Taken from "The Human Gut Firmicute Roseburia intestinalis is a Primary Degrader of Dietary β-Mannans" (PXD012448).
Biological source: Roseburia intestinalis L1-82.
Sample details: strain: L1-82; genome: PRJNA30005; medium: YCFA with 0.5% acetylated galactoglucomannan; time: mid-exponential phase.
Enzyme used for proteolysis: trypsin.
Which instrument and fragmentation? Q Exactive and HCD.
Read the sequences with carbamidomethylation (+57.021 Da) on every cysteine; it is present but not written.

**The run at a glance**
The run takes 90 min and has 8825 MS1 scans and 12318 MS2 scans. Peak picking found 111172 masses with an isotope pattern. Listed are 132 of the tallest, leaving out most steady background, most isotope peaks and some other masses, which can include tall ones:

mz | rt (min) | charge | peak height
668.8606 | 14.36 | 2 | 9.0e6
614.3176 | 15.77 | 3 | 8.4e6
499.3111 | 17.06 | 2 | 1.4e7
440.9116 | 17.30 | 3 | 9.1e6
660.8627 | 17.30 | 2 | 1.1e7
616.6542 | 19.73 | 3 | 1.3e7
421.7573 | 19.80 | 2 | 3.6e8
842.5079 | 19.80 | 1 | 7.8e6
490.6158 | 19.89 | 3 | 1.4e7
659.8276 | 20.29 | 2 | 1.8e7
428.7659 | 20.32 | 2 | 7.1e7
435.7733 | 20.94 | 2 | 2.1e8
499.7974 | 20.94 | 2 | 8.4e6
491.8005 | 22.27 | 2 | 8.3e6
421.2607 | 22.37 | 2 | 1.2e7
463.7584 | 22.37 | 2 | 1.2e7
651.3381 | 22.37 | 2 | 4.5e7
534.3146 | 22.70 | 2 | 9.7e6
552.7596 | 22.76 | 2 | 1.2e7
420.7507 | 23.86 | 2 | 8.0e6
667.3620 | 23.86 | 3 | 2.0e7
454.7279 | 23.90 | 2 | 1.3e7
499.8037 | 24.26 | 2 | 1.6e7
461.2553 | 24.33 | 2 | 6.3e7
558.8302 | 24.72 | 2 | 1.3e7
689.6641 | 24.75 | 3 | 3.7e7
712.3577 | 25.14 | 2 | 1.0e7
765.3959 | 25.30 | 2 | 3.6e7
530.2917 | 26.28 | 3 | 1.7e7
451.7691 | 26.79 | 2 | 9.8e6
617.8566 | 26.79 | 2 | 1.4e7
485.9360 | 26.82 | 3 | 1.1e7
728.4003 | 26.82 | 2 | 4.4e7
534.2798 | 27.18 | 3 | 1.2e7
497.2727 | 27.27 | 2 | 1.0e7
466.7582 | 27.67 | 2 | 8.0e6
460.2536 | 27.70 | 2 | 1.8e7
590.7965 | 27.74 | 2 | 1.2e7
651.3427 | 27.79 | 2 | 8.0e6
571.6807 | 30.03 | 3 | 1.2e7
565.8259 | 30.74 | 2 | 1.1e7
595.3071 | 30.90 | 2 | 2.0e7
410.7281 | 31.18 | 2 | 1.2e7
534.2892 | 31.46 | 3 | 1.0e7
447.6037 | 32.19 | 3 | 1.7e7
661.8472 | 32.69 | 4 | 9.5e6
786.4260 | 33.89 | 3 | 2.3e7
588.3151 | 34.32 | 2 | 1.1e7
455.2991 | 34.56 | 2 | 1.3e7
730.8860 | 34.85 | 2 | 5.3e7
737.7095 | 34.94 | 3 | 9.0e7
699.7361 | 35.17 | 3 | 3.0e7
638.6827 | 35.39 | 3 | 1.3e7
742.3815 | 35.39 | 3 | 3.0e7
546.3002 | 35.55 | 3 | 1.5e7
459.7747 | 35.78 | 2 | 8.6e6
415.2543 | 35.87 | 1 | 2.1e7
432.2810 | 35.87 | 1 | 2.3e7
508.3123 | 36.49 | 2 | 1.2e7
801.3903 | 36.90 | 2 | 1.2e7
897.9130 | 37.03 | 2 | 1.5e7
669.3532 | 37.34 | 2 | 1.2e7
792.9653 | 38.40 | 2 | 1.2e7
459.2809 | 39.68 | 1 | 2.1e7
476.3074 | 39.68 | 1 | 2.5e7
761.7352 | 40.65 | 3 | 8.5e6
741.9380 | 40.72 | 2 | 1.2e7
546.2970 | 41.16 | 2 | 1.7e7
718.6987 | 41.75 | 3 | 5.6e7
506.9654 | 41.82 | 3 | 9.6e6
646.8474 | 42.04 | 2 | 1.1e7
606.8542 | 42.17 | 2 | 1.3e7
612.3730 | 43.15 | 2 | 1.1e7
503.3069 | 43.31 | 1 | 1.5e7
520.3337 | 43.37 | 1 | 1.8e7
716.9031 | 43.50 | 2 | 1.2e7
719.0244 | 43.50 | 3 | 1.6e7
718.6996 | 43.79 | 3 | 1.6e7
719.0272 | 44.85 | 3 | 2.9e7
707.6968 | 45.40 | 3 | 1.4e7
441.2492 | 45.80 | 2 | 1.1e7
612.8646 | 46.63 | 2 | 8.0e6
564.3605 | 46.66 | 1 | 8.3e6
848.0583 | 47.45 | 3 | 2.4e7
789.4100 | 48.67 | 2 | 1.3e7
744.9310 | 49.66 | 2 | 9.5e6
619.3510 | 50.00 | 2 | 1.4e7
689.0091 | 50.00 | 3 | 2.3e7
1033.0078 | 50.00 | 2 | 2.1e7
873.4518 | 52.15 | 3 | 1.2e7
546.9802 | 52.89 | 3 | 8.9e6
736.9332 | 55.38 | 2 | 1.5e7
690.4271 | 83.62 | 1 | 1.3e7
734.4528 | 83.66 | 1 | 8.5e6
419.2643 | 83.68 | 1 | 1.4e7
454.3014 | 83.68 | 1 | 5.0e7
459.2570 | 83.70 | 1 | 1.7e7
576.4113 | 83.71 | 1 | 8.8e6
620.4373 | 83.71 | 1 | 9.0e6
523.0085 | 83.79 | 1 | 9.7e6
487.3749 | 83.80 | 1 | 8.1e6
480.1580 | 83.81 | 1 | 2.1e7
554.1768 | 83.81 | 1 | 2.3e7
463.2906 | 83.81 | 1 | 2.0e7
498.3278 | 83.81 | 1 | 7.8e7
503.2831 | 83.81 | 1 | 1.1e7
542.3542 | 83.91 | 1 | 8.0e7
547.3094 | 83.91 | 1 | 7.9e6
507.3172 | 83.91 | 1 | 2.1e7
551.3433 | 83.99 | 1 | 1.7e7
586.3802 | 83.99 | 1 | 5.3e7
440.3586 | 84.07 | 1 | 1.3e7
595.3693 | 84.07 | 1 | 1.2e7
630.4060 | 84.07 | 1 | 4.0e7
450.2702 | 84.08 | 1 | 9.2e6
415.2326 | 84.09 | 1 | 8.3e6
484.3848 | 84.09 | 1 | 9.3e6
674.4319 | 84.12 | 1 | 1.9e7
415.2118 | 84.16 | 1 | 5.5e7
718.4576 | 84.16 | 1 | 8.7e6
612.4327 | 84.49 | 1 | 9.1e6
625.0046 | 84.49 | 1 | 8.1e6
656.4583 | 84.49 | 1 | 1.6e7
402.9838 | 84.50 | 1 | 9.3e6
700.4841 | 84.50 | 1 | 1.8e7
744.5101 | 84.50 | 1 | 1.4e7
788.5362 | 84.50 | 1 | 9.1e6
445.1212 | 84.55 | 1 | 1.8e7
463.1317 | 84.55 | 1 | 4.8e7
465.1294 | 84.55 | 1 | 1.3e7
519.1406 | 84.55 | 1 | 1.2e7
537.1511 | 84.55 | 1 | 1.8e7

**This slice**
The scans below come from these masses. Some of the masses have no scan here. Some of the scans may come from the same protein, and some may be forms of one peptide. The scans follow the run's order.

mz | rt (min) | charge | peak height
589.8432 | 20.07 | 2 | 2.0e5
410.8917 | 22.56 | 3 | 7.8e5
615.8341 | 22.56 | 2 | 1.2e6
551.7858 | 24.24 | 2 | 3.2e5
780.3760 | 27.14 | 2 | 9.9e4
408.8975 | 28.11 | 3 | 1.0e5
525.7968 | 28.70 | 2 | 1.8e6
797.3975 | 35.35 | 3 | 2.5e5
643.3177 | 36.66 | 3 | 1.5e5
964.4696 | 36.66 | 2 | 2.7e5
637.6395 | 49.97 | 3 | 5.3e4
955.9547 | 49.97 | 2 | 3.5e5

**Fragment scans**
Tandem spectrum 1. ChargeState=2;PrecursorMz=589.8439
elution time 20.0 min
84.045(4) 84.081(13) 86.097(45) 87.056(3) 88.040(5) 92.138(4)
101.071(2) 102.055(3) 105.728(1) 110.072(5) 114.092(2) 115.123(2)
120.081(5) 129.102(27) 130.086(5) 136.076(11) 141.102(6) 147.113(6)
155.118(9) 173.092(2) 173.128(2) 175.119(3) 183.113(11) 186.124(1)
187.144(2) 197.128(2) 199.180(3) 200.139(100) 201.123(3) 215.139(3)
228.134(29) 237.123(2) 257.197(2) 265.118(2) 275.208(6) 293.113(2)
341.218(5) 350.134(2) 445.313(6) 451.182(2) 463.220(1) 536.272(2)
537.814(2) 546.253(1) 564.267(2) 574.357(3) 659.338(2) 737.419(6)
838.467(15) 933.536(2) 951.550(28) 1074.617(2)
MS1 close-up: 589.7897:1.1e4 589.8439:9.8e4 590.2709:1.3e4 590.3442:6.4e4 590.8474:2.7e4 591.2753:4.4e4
Call: NILTYEGLKK (confidence 0.99)
Source protein: Transcription elongation factor GreA (greA, C7G5P5)
Fragment ions: 84.045 [imm(E-H2O)], 84.081 [imm(K-NH3)], 86.097 [imm(L/I)], 87.056 [a1], 102.055 [imm(E)], 129.102 [y1-H2O], 130.086 [y1-NH3], 136.076 [imm(Y)], 147.113 [y1], 187.144 [LT-CO internal], 197.128 [LT-H2O internal], 200.139 [a2], 215.139 [LT internal], 228.134 [b2], 237.123 [TY-CO internal], 257.197 [y2-H2O], 265.118 [TY internal], 275.208 [y2], 293.113 [YE internal], 341.218 [b3], 350.134 [YEG internal], 445.313 [y4], 451.182 [TYEG internal], 463.220 [YEGL internal], 574.357 [y5], 737.419 [y6], 838.467 [y7], 933.536 [y8-H2O], 951.550 [y8]

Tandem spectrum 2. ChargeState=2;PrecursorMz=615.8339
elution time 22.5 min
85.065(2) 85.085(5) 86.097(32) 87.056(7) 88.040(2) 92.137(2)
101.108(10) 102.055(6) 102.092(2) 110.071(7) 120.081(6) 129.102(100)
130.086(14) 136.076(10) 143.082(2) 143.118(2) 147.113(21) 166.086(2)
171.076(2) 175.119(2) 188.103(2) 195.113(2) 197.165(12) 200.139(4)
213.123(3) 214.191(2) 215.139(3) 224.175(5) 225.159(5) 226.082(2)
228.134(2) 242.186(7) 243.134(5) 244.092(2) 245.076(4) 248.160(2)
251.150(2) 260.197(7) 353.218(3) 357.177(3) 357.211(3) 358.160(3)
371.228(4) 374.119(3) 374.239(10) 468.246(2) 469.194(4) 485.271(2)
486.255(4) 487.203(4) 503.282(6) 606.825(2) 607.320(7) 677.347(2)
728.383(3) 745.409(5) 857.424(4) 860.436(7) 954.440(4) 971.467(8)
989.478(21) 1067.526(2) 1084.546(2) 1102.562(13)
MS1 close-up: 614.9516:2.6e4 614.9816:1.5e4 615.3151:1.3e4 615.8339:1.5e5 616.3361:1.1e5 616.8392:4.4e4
Call: KLEDELENLK (confidence 0.99)
Source protein: Transcription elongation factor GreA (greA, C7G5P5)
Fragment ions: 86.097 [imm(L/I)], 87.056 [imm(N)], 88.040 [imm(D)], 101.108 [a1], 102.055 [imm(E)], 129.102 [y1-H2O], 130.086 [y1-NH3], 147.113 [y1], 200.139 [NL-CO internal], 214.191 [a2], 215.139 [LE-CO internal], 224.175 [b2-H2O], 225.159 [b2-NH3], 226.082 [EN-H2O internal], 228.134 [NL internal], 242.186 [b2], 243.134 [LE internal], 244.092 [EN internal], 245.076 [ED internal], 260.197 [y2], 353.218 [b3-H2O], 357.177 [LEN internal], 357.211 [y3-NH3], 358.160 [LED internal], 371.228 [b3], 374.119 [EDE internal], 374.239 [y3], 468.246 [b4-H2O], 485.271 [y4-H2O], 486.255 [b4], 487.203 [LEDE internal], 503.282 [y4], 606.825 [precursor-H2O(2+)], 607.320 [precursor-NH3(2+)], 728.383 [b6], 745.409 [y6], 857.424 [b7], 860.436 [y7], 954.440 [b8-NH3], 971.467 [b8], 989.478 [y8], 1067.526 [b9-NH3], 1084.546 [b9], 1102.562 [y9]

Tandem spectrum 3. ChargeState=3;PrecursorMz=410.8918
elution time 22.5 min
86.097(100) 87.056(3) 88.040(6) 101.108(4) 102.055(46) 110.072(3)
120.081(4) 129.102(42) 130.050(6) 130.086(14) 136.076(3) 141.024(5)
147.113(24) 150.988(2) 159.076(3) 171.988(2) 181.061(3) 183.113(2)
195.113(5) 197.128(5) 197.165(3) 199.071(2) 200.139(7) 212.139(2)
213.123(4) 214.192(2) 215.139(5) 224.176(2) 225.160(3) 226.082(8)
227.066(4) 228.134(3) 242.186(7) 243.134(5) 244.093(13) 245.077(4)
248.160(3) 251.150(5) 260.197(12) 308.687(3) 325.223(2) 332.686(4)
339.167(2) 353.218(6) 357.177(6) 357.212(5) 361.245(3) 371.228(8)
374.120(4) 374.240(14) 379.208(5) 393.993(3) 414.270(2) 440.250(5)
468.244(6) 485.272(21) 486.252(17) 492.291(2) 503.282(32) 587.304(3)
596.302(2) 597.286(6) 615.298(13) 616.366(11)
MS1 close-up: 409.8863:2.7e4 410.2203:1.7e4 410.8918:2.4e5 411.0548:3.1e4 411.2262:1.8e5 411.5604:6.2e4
Same neutral mass as scan 2, at another charge and at about the same time. Shared peaks include that scan's b2, b3, b4, y1, y2, y3 and y4.
Call: KLEDELENLK (confidence 0.99)
Source protein: Transcription elongation factor GreA (greA, C7G5P5)
Fragment ions: 86.097 [imm(L/I)], 87.056 [imm(N)], 88.040 [imm(D)], 101.108 [a1], 102.055 [imm(E)], 129.102 [y1-H2O], 130.086 [y1-NH3], 147.113 [y1], 200.139 [NL-CO internal], 214.192 [a2], 215.139 [LE-CO internal], 224.176 [b2-H2O], 225.160 [b2-NH3], 226.082 [EN-H2O internal], 227.066 [ED-H2O internal], 228.134 [NL internal], 242.186 [b2], 243.134 [LE internal], 244.093 [EN internal], 245.077 [ED internal], 260.197 [y2], 308.687 [y5(2+)], 339.167 [LEN-H2O internal], 353.218 [b3-H2O], 357.177 [LEN internal], 357.212 [y3-NH3], 371.228 [b3], 374.120 [EDE internal], 374.240 [y3], 468.244 [b4-H2O], 485.272 [y4-H2O], 486.252 [b4], 503.282 [y4], 587.304 [a5], 597.286 [b5-H2O], 615.298 [b5], 616.366 [y5]

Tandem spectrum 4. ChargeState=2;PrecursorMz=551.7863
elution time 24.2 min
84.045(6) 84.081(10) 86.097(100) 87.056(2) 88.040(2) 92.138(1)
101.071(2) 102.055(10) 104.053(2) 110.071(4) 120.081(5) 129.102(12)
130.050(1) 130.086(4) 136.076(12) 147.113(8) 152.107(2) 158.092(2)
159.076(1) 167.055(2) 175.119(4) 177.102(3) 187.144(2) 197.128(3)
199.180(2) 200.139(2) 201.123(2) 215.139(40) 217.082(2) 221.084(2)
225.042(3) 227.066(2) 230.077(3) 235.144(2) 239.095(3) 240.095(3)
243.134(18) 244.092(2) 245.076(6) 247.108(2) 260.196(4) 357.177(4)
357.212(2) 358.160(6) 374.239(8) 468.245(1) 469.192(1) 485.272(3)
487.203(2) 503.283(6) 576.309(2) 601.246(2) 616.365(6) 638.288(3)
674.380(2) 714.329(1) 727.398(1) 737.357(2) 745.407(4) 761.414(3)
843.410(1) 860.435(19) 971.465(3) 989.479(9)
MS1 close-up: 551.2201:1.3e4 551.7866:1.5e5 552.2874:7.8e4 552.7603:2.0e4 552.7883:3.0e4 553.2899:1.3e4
Compared with scan 2, this peptide measures about 128.10 Da lighter. Recurring here: that scan's y1, y2, y3, y4, y6, y7 and y8. Moved by the same mass: scan 2's b3 to 243.134 (b2 here), b4 to 358.160 (b3 here).
Call: LEDELENLK (confidence 0.99)
Source protein: Transcription elongation factor GreA (greA, C7G5P5)
Fragment ions: 84.045 [imm(E-H2O)], 84.081 [imm(K-NH3)], 86.097 [imm(L/I)], 87.056 [imm(N)], 88.040 [imm(D)], 102.055 [imm(E)], 129.102 [y1-H2O], 130.086 [y1-NH3], 147.113 [y1], 215.139 [a2], 217.082 [ED-CO internal], 227.066 [ED-H2O internal], 243.134 [b2], 244.092 [EN internal], 245.076 [ED internal], 260.196 [y2], 357.177 [LEN internal], 357.212 [y3-NH3], 358.160 [b3], 374.239 [y3], 469.192 [b4-H2O], 485.272 [y4-H2O], 487.203 [b4], 503.283 [y4], 616.365 [y5], 727.398 [y6-H2O], 745.407 [y6], 843.410 [y7-NH3], 860.435 [y7], 971.465 [y8-H2O], 989.479 [y8]

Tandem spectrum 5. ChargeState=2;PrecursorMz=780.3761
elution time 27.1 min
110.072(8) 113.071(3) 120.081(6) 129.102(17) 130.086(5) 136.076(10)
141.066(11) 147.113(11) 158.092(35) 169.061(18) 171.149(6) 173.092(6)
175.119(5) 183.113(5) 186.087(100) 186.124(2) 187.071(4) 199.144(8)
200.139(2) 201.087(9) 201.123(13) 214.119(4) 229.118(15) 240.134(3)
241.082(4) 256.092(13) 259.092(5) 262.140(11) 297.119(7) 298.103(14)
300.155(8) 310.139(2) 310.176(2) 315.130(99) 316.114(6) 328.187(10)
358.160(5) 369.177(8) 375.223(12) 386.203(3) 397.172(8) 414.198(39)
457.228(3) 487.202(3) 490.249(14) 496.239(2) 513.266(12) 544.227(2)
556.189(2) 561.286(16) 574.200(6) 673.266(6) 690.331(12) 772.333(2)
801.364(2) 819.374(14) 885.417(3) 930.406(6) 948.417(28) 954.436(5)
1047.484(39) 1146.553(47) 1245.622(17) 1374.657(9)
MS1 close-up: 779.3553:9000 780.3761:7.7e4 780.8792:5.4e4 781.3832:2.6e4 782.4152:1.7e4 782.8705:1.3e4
Call: NAEVVVEEEADLDK (confidence 0.99)
Source protein: Transcription elongation factor GreA (greA, C7G5P5)
Fragment ions: 129.102 [y1-H2O], 130.086 [y1-NH3], 147.113 [y1], 158.092 [a2], 169.061 [b2-NH3], 171.149 [VV-CO internal], 173.092 [AE-CO internal], 186.087 [b2], 187.071 [AD internal], 199.144 [VV internal], 201.087 [AE internal], 201.123 [EV-CO internal], 229.118 [EV internal], 241.082 [EE-H2O internal], 259.092 [EE internal], 262.140 [y2], 297.119 [b3-H2O], 298.103 [b3-NH3], 300.155 [AEV internal], 310.176 [EVV-H2O internal], 315.130 [b3], 316.114 [EAD internal], 328.187 [EVV internal], 358.160 [VEE internal], 375.223 [y3], 386.203 [a4], 397.172 [b4-NH3], 414.198 [b4], 457.228 [VVEE internal], 487.202 [VEEE internal], 490.249 [y4], 496.239 [b5-NH3], 513.266 [b5], 561.286 [y5], 690.331 [y6], 801.364 [y7-H2O], 819.374 [y7], 930.406 [y8-H2O], 948.417 [y8], 1047.484 [y9], 1146.553 [y10], 1245.622 [y11], 1374.657 [y12]

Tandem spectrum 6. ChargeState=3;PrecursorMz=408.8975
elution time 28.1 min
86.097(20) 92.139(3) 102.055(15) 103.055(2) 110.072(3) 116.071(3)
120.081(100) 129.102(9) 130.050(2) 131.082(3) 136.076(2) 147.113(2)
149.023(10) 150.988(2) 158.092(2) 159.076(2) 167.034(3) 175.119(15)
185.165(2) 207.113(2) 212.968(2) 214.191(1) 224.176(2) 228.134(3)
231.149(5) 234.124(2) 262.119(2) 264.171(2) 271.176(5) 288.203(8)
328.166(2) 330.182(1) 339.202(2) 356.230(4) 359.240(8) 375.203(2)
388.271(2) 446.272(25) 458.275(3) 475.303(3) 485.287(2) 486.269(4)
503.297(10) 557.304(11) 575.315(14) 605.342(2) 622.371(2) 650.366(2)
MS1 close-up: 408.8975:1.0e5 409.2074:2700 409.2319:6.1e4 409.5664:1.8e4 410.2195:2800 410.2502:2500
Call: KLNFFESAIR (confidence 0.99)
Source protein: TIGR00255 family protein (ROSINTL182_05922, C7G7P8)
Fragment ions: 86.097 [imm(L/I)], 102.055 [imm(E)], 120.081 [imm(F)], 131.082 [SA-CO internal], 158.092 [y1-NH3], 159.076 [SA internal], 175.119 [y1], 214.191 [a2], 224.176 [b2-H2O], 228.134 [LN internal], 234.124 [NF-CO internal], 262.119 [NF internal], 271.176 [y2-NH3], 288.203 [y2], 339.202 [b3-NH3], 356.230 [b3], 359.240 [y3], 375.203 [LNF internal], 446.272 [y4], 475.303 [a4], 485.287 [b4-H2O], 486.269 [b4-NH3], 503.297 [b4], 557.304 [y5-H2O], 575.315 [y5], 622.371 [a5], 650.366 [b5]

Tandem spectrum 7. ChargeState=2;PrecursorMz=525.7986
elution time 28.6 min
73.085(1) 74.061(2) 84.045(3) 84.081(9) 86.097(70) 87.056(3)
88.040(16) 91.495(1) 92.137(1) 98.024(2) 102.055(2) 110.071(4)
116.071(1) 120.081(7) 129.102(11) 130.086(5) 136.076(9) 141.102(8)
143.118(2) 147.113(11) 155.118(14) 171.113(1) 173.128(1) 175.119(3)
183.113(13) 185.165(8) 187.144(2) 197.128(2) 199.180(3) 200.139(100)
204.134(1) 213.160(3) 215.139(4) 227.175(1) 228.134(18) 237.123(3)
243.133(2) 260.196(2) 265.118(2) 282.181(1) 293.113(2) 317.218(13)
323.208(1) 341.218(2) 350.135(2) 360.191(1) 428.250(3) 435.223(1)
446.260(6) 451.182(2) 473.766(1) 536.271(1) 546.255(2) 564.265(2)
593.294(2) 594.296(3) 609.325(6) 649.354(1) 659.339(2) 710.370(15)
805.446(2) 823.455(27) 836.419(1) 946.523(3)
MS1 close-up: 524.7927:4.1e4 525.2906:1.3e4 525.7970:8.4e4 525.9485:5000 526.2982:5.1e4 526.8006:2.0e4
Against scan 1, the neutral mass is about 128.09 Da lighter. The peaks in common include that scan's b2, b3 and y1. Moved by the same mass: scan 1's y4 to 317.218 (y3 here), y5 to 446.260 (y4 here), y6 to 609.325 (y5 here), y7 to 710.370 (y6 here), y8 to 823.455 (y7 here).
Call: NILTYEGLK (confidence 0.99)
Source protein: Transcription elongation factor GreA (greA, C7G5P5)
Fragment ions: 74.061 [imm(T)], 84.045 [imm(E-H2O)], 84.081 [imm(K-NH3)], 86.097 [imm(L/I)], 87.056 [a1], 102.055 [imm(E)], 129.102 [y1-H2O], 130.086 [y1-NH3], 136.076 [imm(Y)], 143.118 [GL-CO internal], 147.113 [y1], 171.113 [GL internal], 187.144 [LT-CO internal], 197.128 [LT-H2O internal], 199.180 [IL-CO internal], 200.139 [a2], 215.139 [LT internal], 227.175 [IL internal], 228.134 [b2], 237.123 [TY-CO internal], 260.196 [y2], 265.118 [TY internal], 293.113 [YE internal], 317.218 [y3], 323.208 [b3-H2O], 341.218 [b3], 350.135 [YEG internal], 428.250 [y4-H2O], 446.260 [y4], 451.182 [TYEG internal], 609.325 [y5], 710.370 [y6], 805.446 [y7-H2O], 823.455 [y7]

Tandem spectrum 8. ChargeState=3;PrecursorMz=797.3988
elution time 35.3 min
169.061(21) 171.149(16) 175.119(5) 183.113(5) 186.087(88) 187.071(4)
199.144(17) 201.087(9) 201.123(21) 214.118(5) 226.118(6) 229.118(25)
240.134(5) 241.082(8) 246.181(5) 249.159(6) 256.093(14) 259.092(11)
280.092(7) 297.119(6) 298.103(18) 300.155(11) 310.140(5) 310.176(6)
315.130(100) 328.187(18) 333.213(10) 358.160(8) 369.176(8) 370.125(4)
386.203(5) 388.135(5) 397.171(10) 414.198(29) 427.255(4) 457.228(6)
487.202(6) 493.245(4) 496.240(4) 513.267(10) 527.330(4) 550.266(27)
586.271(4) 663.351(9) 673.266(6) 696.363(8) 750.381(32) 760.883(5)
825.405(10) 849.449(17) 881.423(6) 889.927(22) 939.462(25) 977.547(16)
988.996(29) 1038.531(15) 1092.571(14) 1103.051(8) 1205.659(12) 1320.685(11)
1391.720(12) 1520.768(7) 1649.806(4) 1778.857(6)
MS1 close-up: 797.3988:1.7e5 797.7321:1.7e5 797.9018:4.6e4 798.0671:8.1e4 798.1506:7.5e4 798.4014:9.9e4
Relative to scan 5, the neutral mass is about 830.44 Da heavier. Recurring here: scan 5's b2, b3, b4 and b5. Moved by the same mass: scan 5's y1 to 977.547 (y9 here), y2 to 1092.571 (y10 here), y3 to 1205.659 (y11 here), y4 to 1320.685 (y12 here), y5 to 1391.720 (y13 here).
Call: NAEVVVEEEADLDKVSIGCSVK (confidence 0.99)
Source protein: Transcription elongation factor GreA (greA, C7G5P5)
Fragment ions: 169.061 [b2-NH3], 171.149 [VV-CO internal], 183.113 [SI-H2O internal], 186.087 [b2], 187.071 [AD internal], 199.144 [VV internal], 201.087 [AE internal], 201.123 [SI internal], 229.118 [EV internal], 241.082 [EE-H2O internal], 246.181 [y2], 259.092 [EE internal], 297.119 [b3-H2O], 298.103 [b3-NH3], 300.155 [AEV internal], 310.176 [EVV-H2O internal], 315.130 [b3], 328.187 [EVV internal], 333.213 [y3], 358.160 [VEE internal], 370.125 [EEE-H2O internal], 386.203 [a4], 388.135 [EEE internal], 397.171 [b4-NH3], 414.198 [b4], 427.255 [EVVV internal], 457.228 [VVEE internal], 487.202 [VEEE internal], 493.245 [y4], 496.240 [b5-NH3], 513.267 [b5], 550.266 [y5], 663.351 [y6], 696.363 [y13(2+)], 750.381 [y7], 760.883 [y14(2+)], 825.405 [y15(2+)], 849.449 [y8], 889.927 [y16(2+)], 939.462 [y17(2+)], 977.547 [y9], 988.996 [y18(2+)], 1038.531 [y19(2+)], 1092.571 [y10], 1103.051 [y20(2+)], 1205.659 [y11], 1320.685 [y12], 1391.720 [y13], 1520.768 [y14], 1649.806 [y15], 1778.857 [y16]

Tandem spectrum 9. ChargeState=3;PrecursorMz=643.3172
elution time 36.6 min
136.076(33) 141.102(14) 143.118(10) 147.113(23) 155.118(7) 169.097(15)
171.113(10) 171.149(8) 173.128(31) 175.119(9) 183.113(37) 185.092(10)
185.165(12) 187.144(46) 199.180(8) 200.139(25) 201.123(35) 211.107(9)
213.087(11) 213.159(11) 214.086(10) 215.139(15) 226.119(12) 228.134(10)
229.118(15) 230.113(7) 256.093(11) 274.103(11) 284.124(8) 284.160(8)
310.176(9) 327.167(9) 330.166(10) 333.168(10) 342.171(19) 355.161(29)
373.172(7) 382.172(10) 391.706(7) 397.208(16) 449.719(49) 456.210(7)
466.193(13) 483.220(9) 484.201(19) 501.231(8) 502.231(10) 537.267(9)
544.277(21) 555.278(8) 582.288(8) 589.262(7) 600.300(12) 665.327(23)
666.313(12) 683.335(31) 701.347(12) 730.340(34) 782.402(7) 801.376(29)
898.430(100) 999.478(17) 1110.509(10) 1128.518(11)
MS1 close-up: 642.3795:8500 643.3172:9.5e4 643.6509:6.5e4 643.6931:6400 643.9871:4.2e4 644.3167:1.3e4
Call: QVGDTVTVETPAGEFSYK (confidence 0.99)
Source protein: Transcription elongation factor GreA (greA, C7G5P5)
Fragment ions: 136.076 [imm(Y)], 141.102 [PA-CO internal], 147.113 [y1], 169.097 [PA internal], 173.128 [TV-CO internal], 183.113 [TV-H2O internal], 200.139 [a2], 201.123 [TV internal], 211.107 [b2-NH3], 226.119 [PAG internal], 228.134 [b2], 229.118 [VE internal], 256.093 [GDT-H2O internal], 274.103 [GDT internal], 310.176 [y2], 327.167 [TPAG internal], 330.166 [TVE internal], 355.161 [PAGE internal], 373.172 [VGDT internal], 382.172 [b4-H2O], 397.208 [y3], 449.719 [y8(2+)], 483.220 [b5-H2O], 484.201 [b5-NH3], 501.231 [b5], 502.231 [PAGEF internal], 544.277 [y4], 582.288 [b6-H2O], 589.262 [PAGEFS internal], 600.300 [b6], 683.335 [b7-H2O], 701.347 [b7], 730.340 [y6], 782.402 [b8-H2O], 801.376 [y7], 898.430 [y8], 999.478 [y9], 1128.518 [y10]

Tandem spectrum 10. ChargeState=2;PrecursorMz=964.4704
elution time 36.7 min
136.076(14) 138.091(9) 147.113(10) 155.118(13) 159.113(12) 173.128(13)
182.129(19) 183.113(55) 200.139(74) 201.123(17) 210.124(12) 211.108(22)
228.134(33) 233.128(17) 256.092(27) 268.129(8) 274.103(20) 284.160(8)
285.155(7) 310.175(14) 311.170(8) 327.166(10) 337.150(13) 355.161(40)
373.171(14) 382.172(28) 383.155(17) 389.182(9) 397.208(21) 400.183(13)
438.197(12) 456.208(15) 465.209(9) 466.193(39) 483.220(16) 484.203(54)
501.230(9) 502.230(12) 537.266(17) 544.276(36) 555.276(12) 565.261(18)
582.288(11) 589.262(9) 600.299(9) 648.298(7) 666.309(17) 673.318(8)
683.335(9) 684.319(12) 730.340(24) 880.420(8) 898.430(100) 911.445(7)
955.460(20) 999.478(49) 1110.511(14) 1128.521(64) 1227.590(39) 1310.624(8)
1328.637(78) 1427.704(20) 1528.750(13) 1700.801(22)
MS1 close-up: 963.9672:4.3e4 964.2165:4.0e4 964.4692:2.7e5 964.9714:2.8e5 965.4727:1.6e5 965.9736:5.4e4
Same neutral mass as scan 9, at another charge and at about the same time. The peaks in common include that scan's y1, y2, y3, y4, y6, y8, y9 and y10.
Call: QVGDTVTVETPAGEFSYK (confidence 0.99)
Source protein: Transcription elongation factor GreA (greA, C7G5P5)
Fragment ions: 136.076 [imm(Y)], 147.113 [y1], 173.128 [TV-CO internal], 183.113 [TV-H2O internal], 200.139 [a2], 201.123 [TV internal], 210.124 [b2-H2O], 211.108 [b2-NH3], 228.134 [b2], 256.092 [GDT-H2O internal], 268.129 [b3-NH3], 274.103 [GDT internal], 285.155 [b3], 310.175 [y2], 327.166 [TPAG internal], 355.161 [PAGE internal], 373.171 [VGDT internal], 382.172 [b4-H2O], 383.155 [b4-NH3], 397.208 [y3], 400.183 [b4], 483.220 [b5-H2O], 484.203 [b5-NH3], 501.230 [b5], 502.230 [PAGEF internal], 544.276 [y4], 582.288 [b6-H2O], 589.262 [PAGEFS internal], 600.299 [b6], 673.318 [y5], 683.335 [b7-H2O], 684.319 [b7-NH3], 730.340 [y6], 880.420 [y8-H2O], 898.430 [y8], 911.445 [b9-H2O], 955.460 [precursor-H2O(2+)], 999.478 [y9], 1128.521 [y10], 1227.590 [y11], 1310.624 [y12-H2O], 1328.637 [y12], 1427.704 [y13], 1528.750 [y14], 1700.801 [y16]

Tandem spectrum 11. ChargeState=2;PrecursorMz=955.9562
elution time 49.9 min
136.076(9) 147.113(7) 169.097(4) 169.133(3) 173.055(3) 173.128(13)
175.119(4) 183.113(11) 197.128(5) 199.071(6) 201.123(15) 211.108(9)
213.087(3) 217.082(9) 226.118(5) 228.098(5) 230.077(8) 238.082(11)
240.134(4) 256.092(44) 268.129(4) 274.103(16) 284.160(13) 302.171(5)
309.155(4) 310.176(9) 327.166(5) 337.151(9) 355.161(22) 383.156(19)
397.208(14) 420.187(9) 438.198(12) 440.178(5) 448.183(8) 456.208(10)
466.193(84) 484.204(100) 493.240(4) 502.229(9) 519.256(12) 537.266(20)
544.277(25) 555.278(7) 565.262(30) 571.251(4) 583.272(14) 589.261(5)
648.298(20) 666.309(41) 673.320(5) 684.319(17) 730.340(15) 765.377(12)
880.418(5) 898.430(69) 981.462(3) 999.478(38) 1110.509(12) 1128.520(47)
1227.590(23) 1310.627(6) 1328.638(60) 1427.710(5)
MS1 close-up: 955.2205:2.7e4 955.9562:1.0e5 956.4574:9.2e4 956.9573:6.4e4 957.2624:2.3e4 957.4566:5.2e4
Compared with scan 10, the neutral mass is about 17.03 Da lighter. Recurring here: scan 10's y5, y6, y8, y9, y10, y11, y12 and y13. Moved by the same mass: that scan's b2 to 211.108, b3 to 268.129, b4 to 383.156, b5 to 484.204, b6 to 583.272.
Call: (pyro)-QVGDTVTVETPAGEFSYK (confidence 0.99)
Source protein: Transcription elongation factor GreA (greA, C7G5P5)
Fragment ions: 136.076 [imm(Y)], 147.113 [y1], 169.097 [PA internal], 173.055 [GD internal], 173.128 [TV-CO internal], 183.113 [a2], 199.071 [DT-H2O internal], 201.123 [TV internal], 211.108 [b2], 217.082 [DT internal], 226.118 [PAG internal], 240.134 [a3], 256.092 [GDT-H2O internal], 268.129 [b3], 274.103 [GDT internal], 284.160 [TVT-H2O internal], 302.171 [TVT internal], 310.176 [y2], 327.166 [TPAG internal], 355.161 [a4], 383.156 [b4], 397.208 [y3], 456.208 [a5], 466.193 [b5-H2O], 484.204 [b5], 502.229 [PAGEF internal], 544.277 [y4], 555.278 [a6], 565.262 [b6-H2O], 583.272 [b6], 589.261 [PAGEFS internal], 666.309 [b7-H2O], 673.320 [y5], 684.319 [b7], 730.340 [y6], 765.377 [b8-H2O], 880.418 [y8-H2O], 898.430 [y8], 981.462 [y9-H2O], 999.478 [y9], 1110.509 [y10-H2O], 1128.520 [y10], 1227.590 [y11], 1310.627 [y12-H2O], 1328.638 [y12], 1427.710 [y13]

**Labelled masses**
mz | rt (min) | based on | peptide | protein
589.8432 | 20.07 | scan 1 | NILTYEGLKK | greA
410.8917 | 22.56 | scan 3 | KLEDELENLK | greA
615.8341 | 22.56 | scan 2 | KLEDELENLK | greA
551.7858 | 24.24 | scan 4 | LEDELENLK | greA
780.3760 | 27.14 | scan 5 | NAEVVVEEEADLDK | greA
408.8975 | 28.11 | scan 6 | KLNFFESAIR | TIGR00255 family protein (C7G7P8)
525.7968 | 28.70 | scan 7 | NILTYEGLK | greA
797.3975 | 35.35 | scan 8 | NAEVVVEEEADLDKVSIGCSVK | greA
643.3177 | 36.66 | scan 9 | QVGDTVTVETPAGEFSYK | greA
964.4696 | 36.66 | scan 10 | QVGDTVTVETPAGEFSYK | greA
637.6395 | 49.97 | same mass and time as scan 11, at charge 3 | (pyro)-QVGDTVTVETPAGEFSYK | greA
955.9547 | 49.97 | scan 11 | (pyro)-QVGDTVTVETPAGEFSYK | greA

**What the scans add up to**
- Scans 1, 2, 3, 4, 5, 7, 8, 9, 10 and 11: 7 peptides of Transcription elongation factor GreA (greA, C7G5P5). These scans cover residues 5-23, 72-93 and 134-151 of its 159 residues.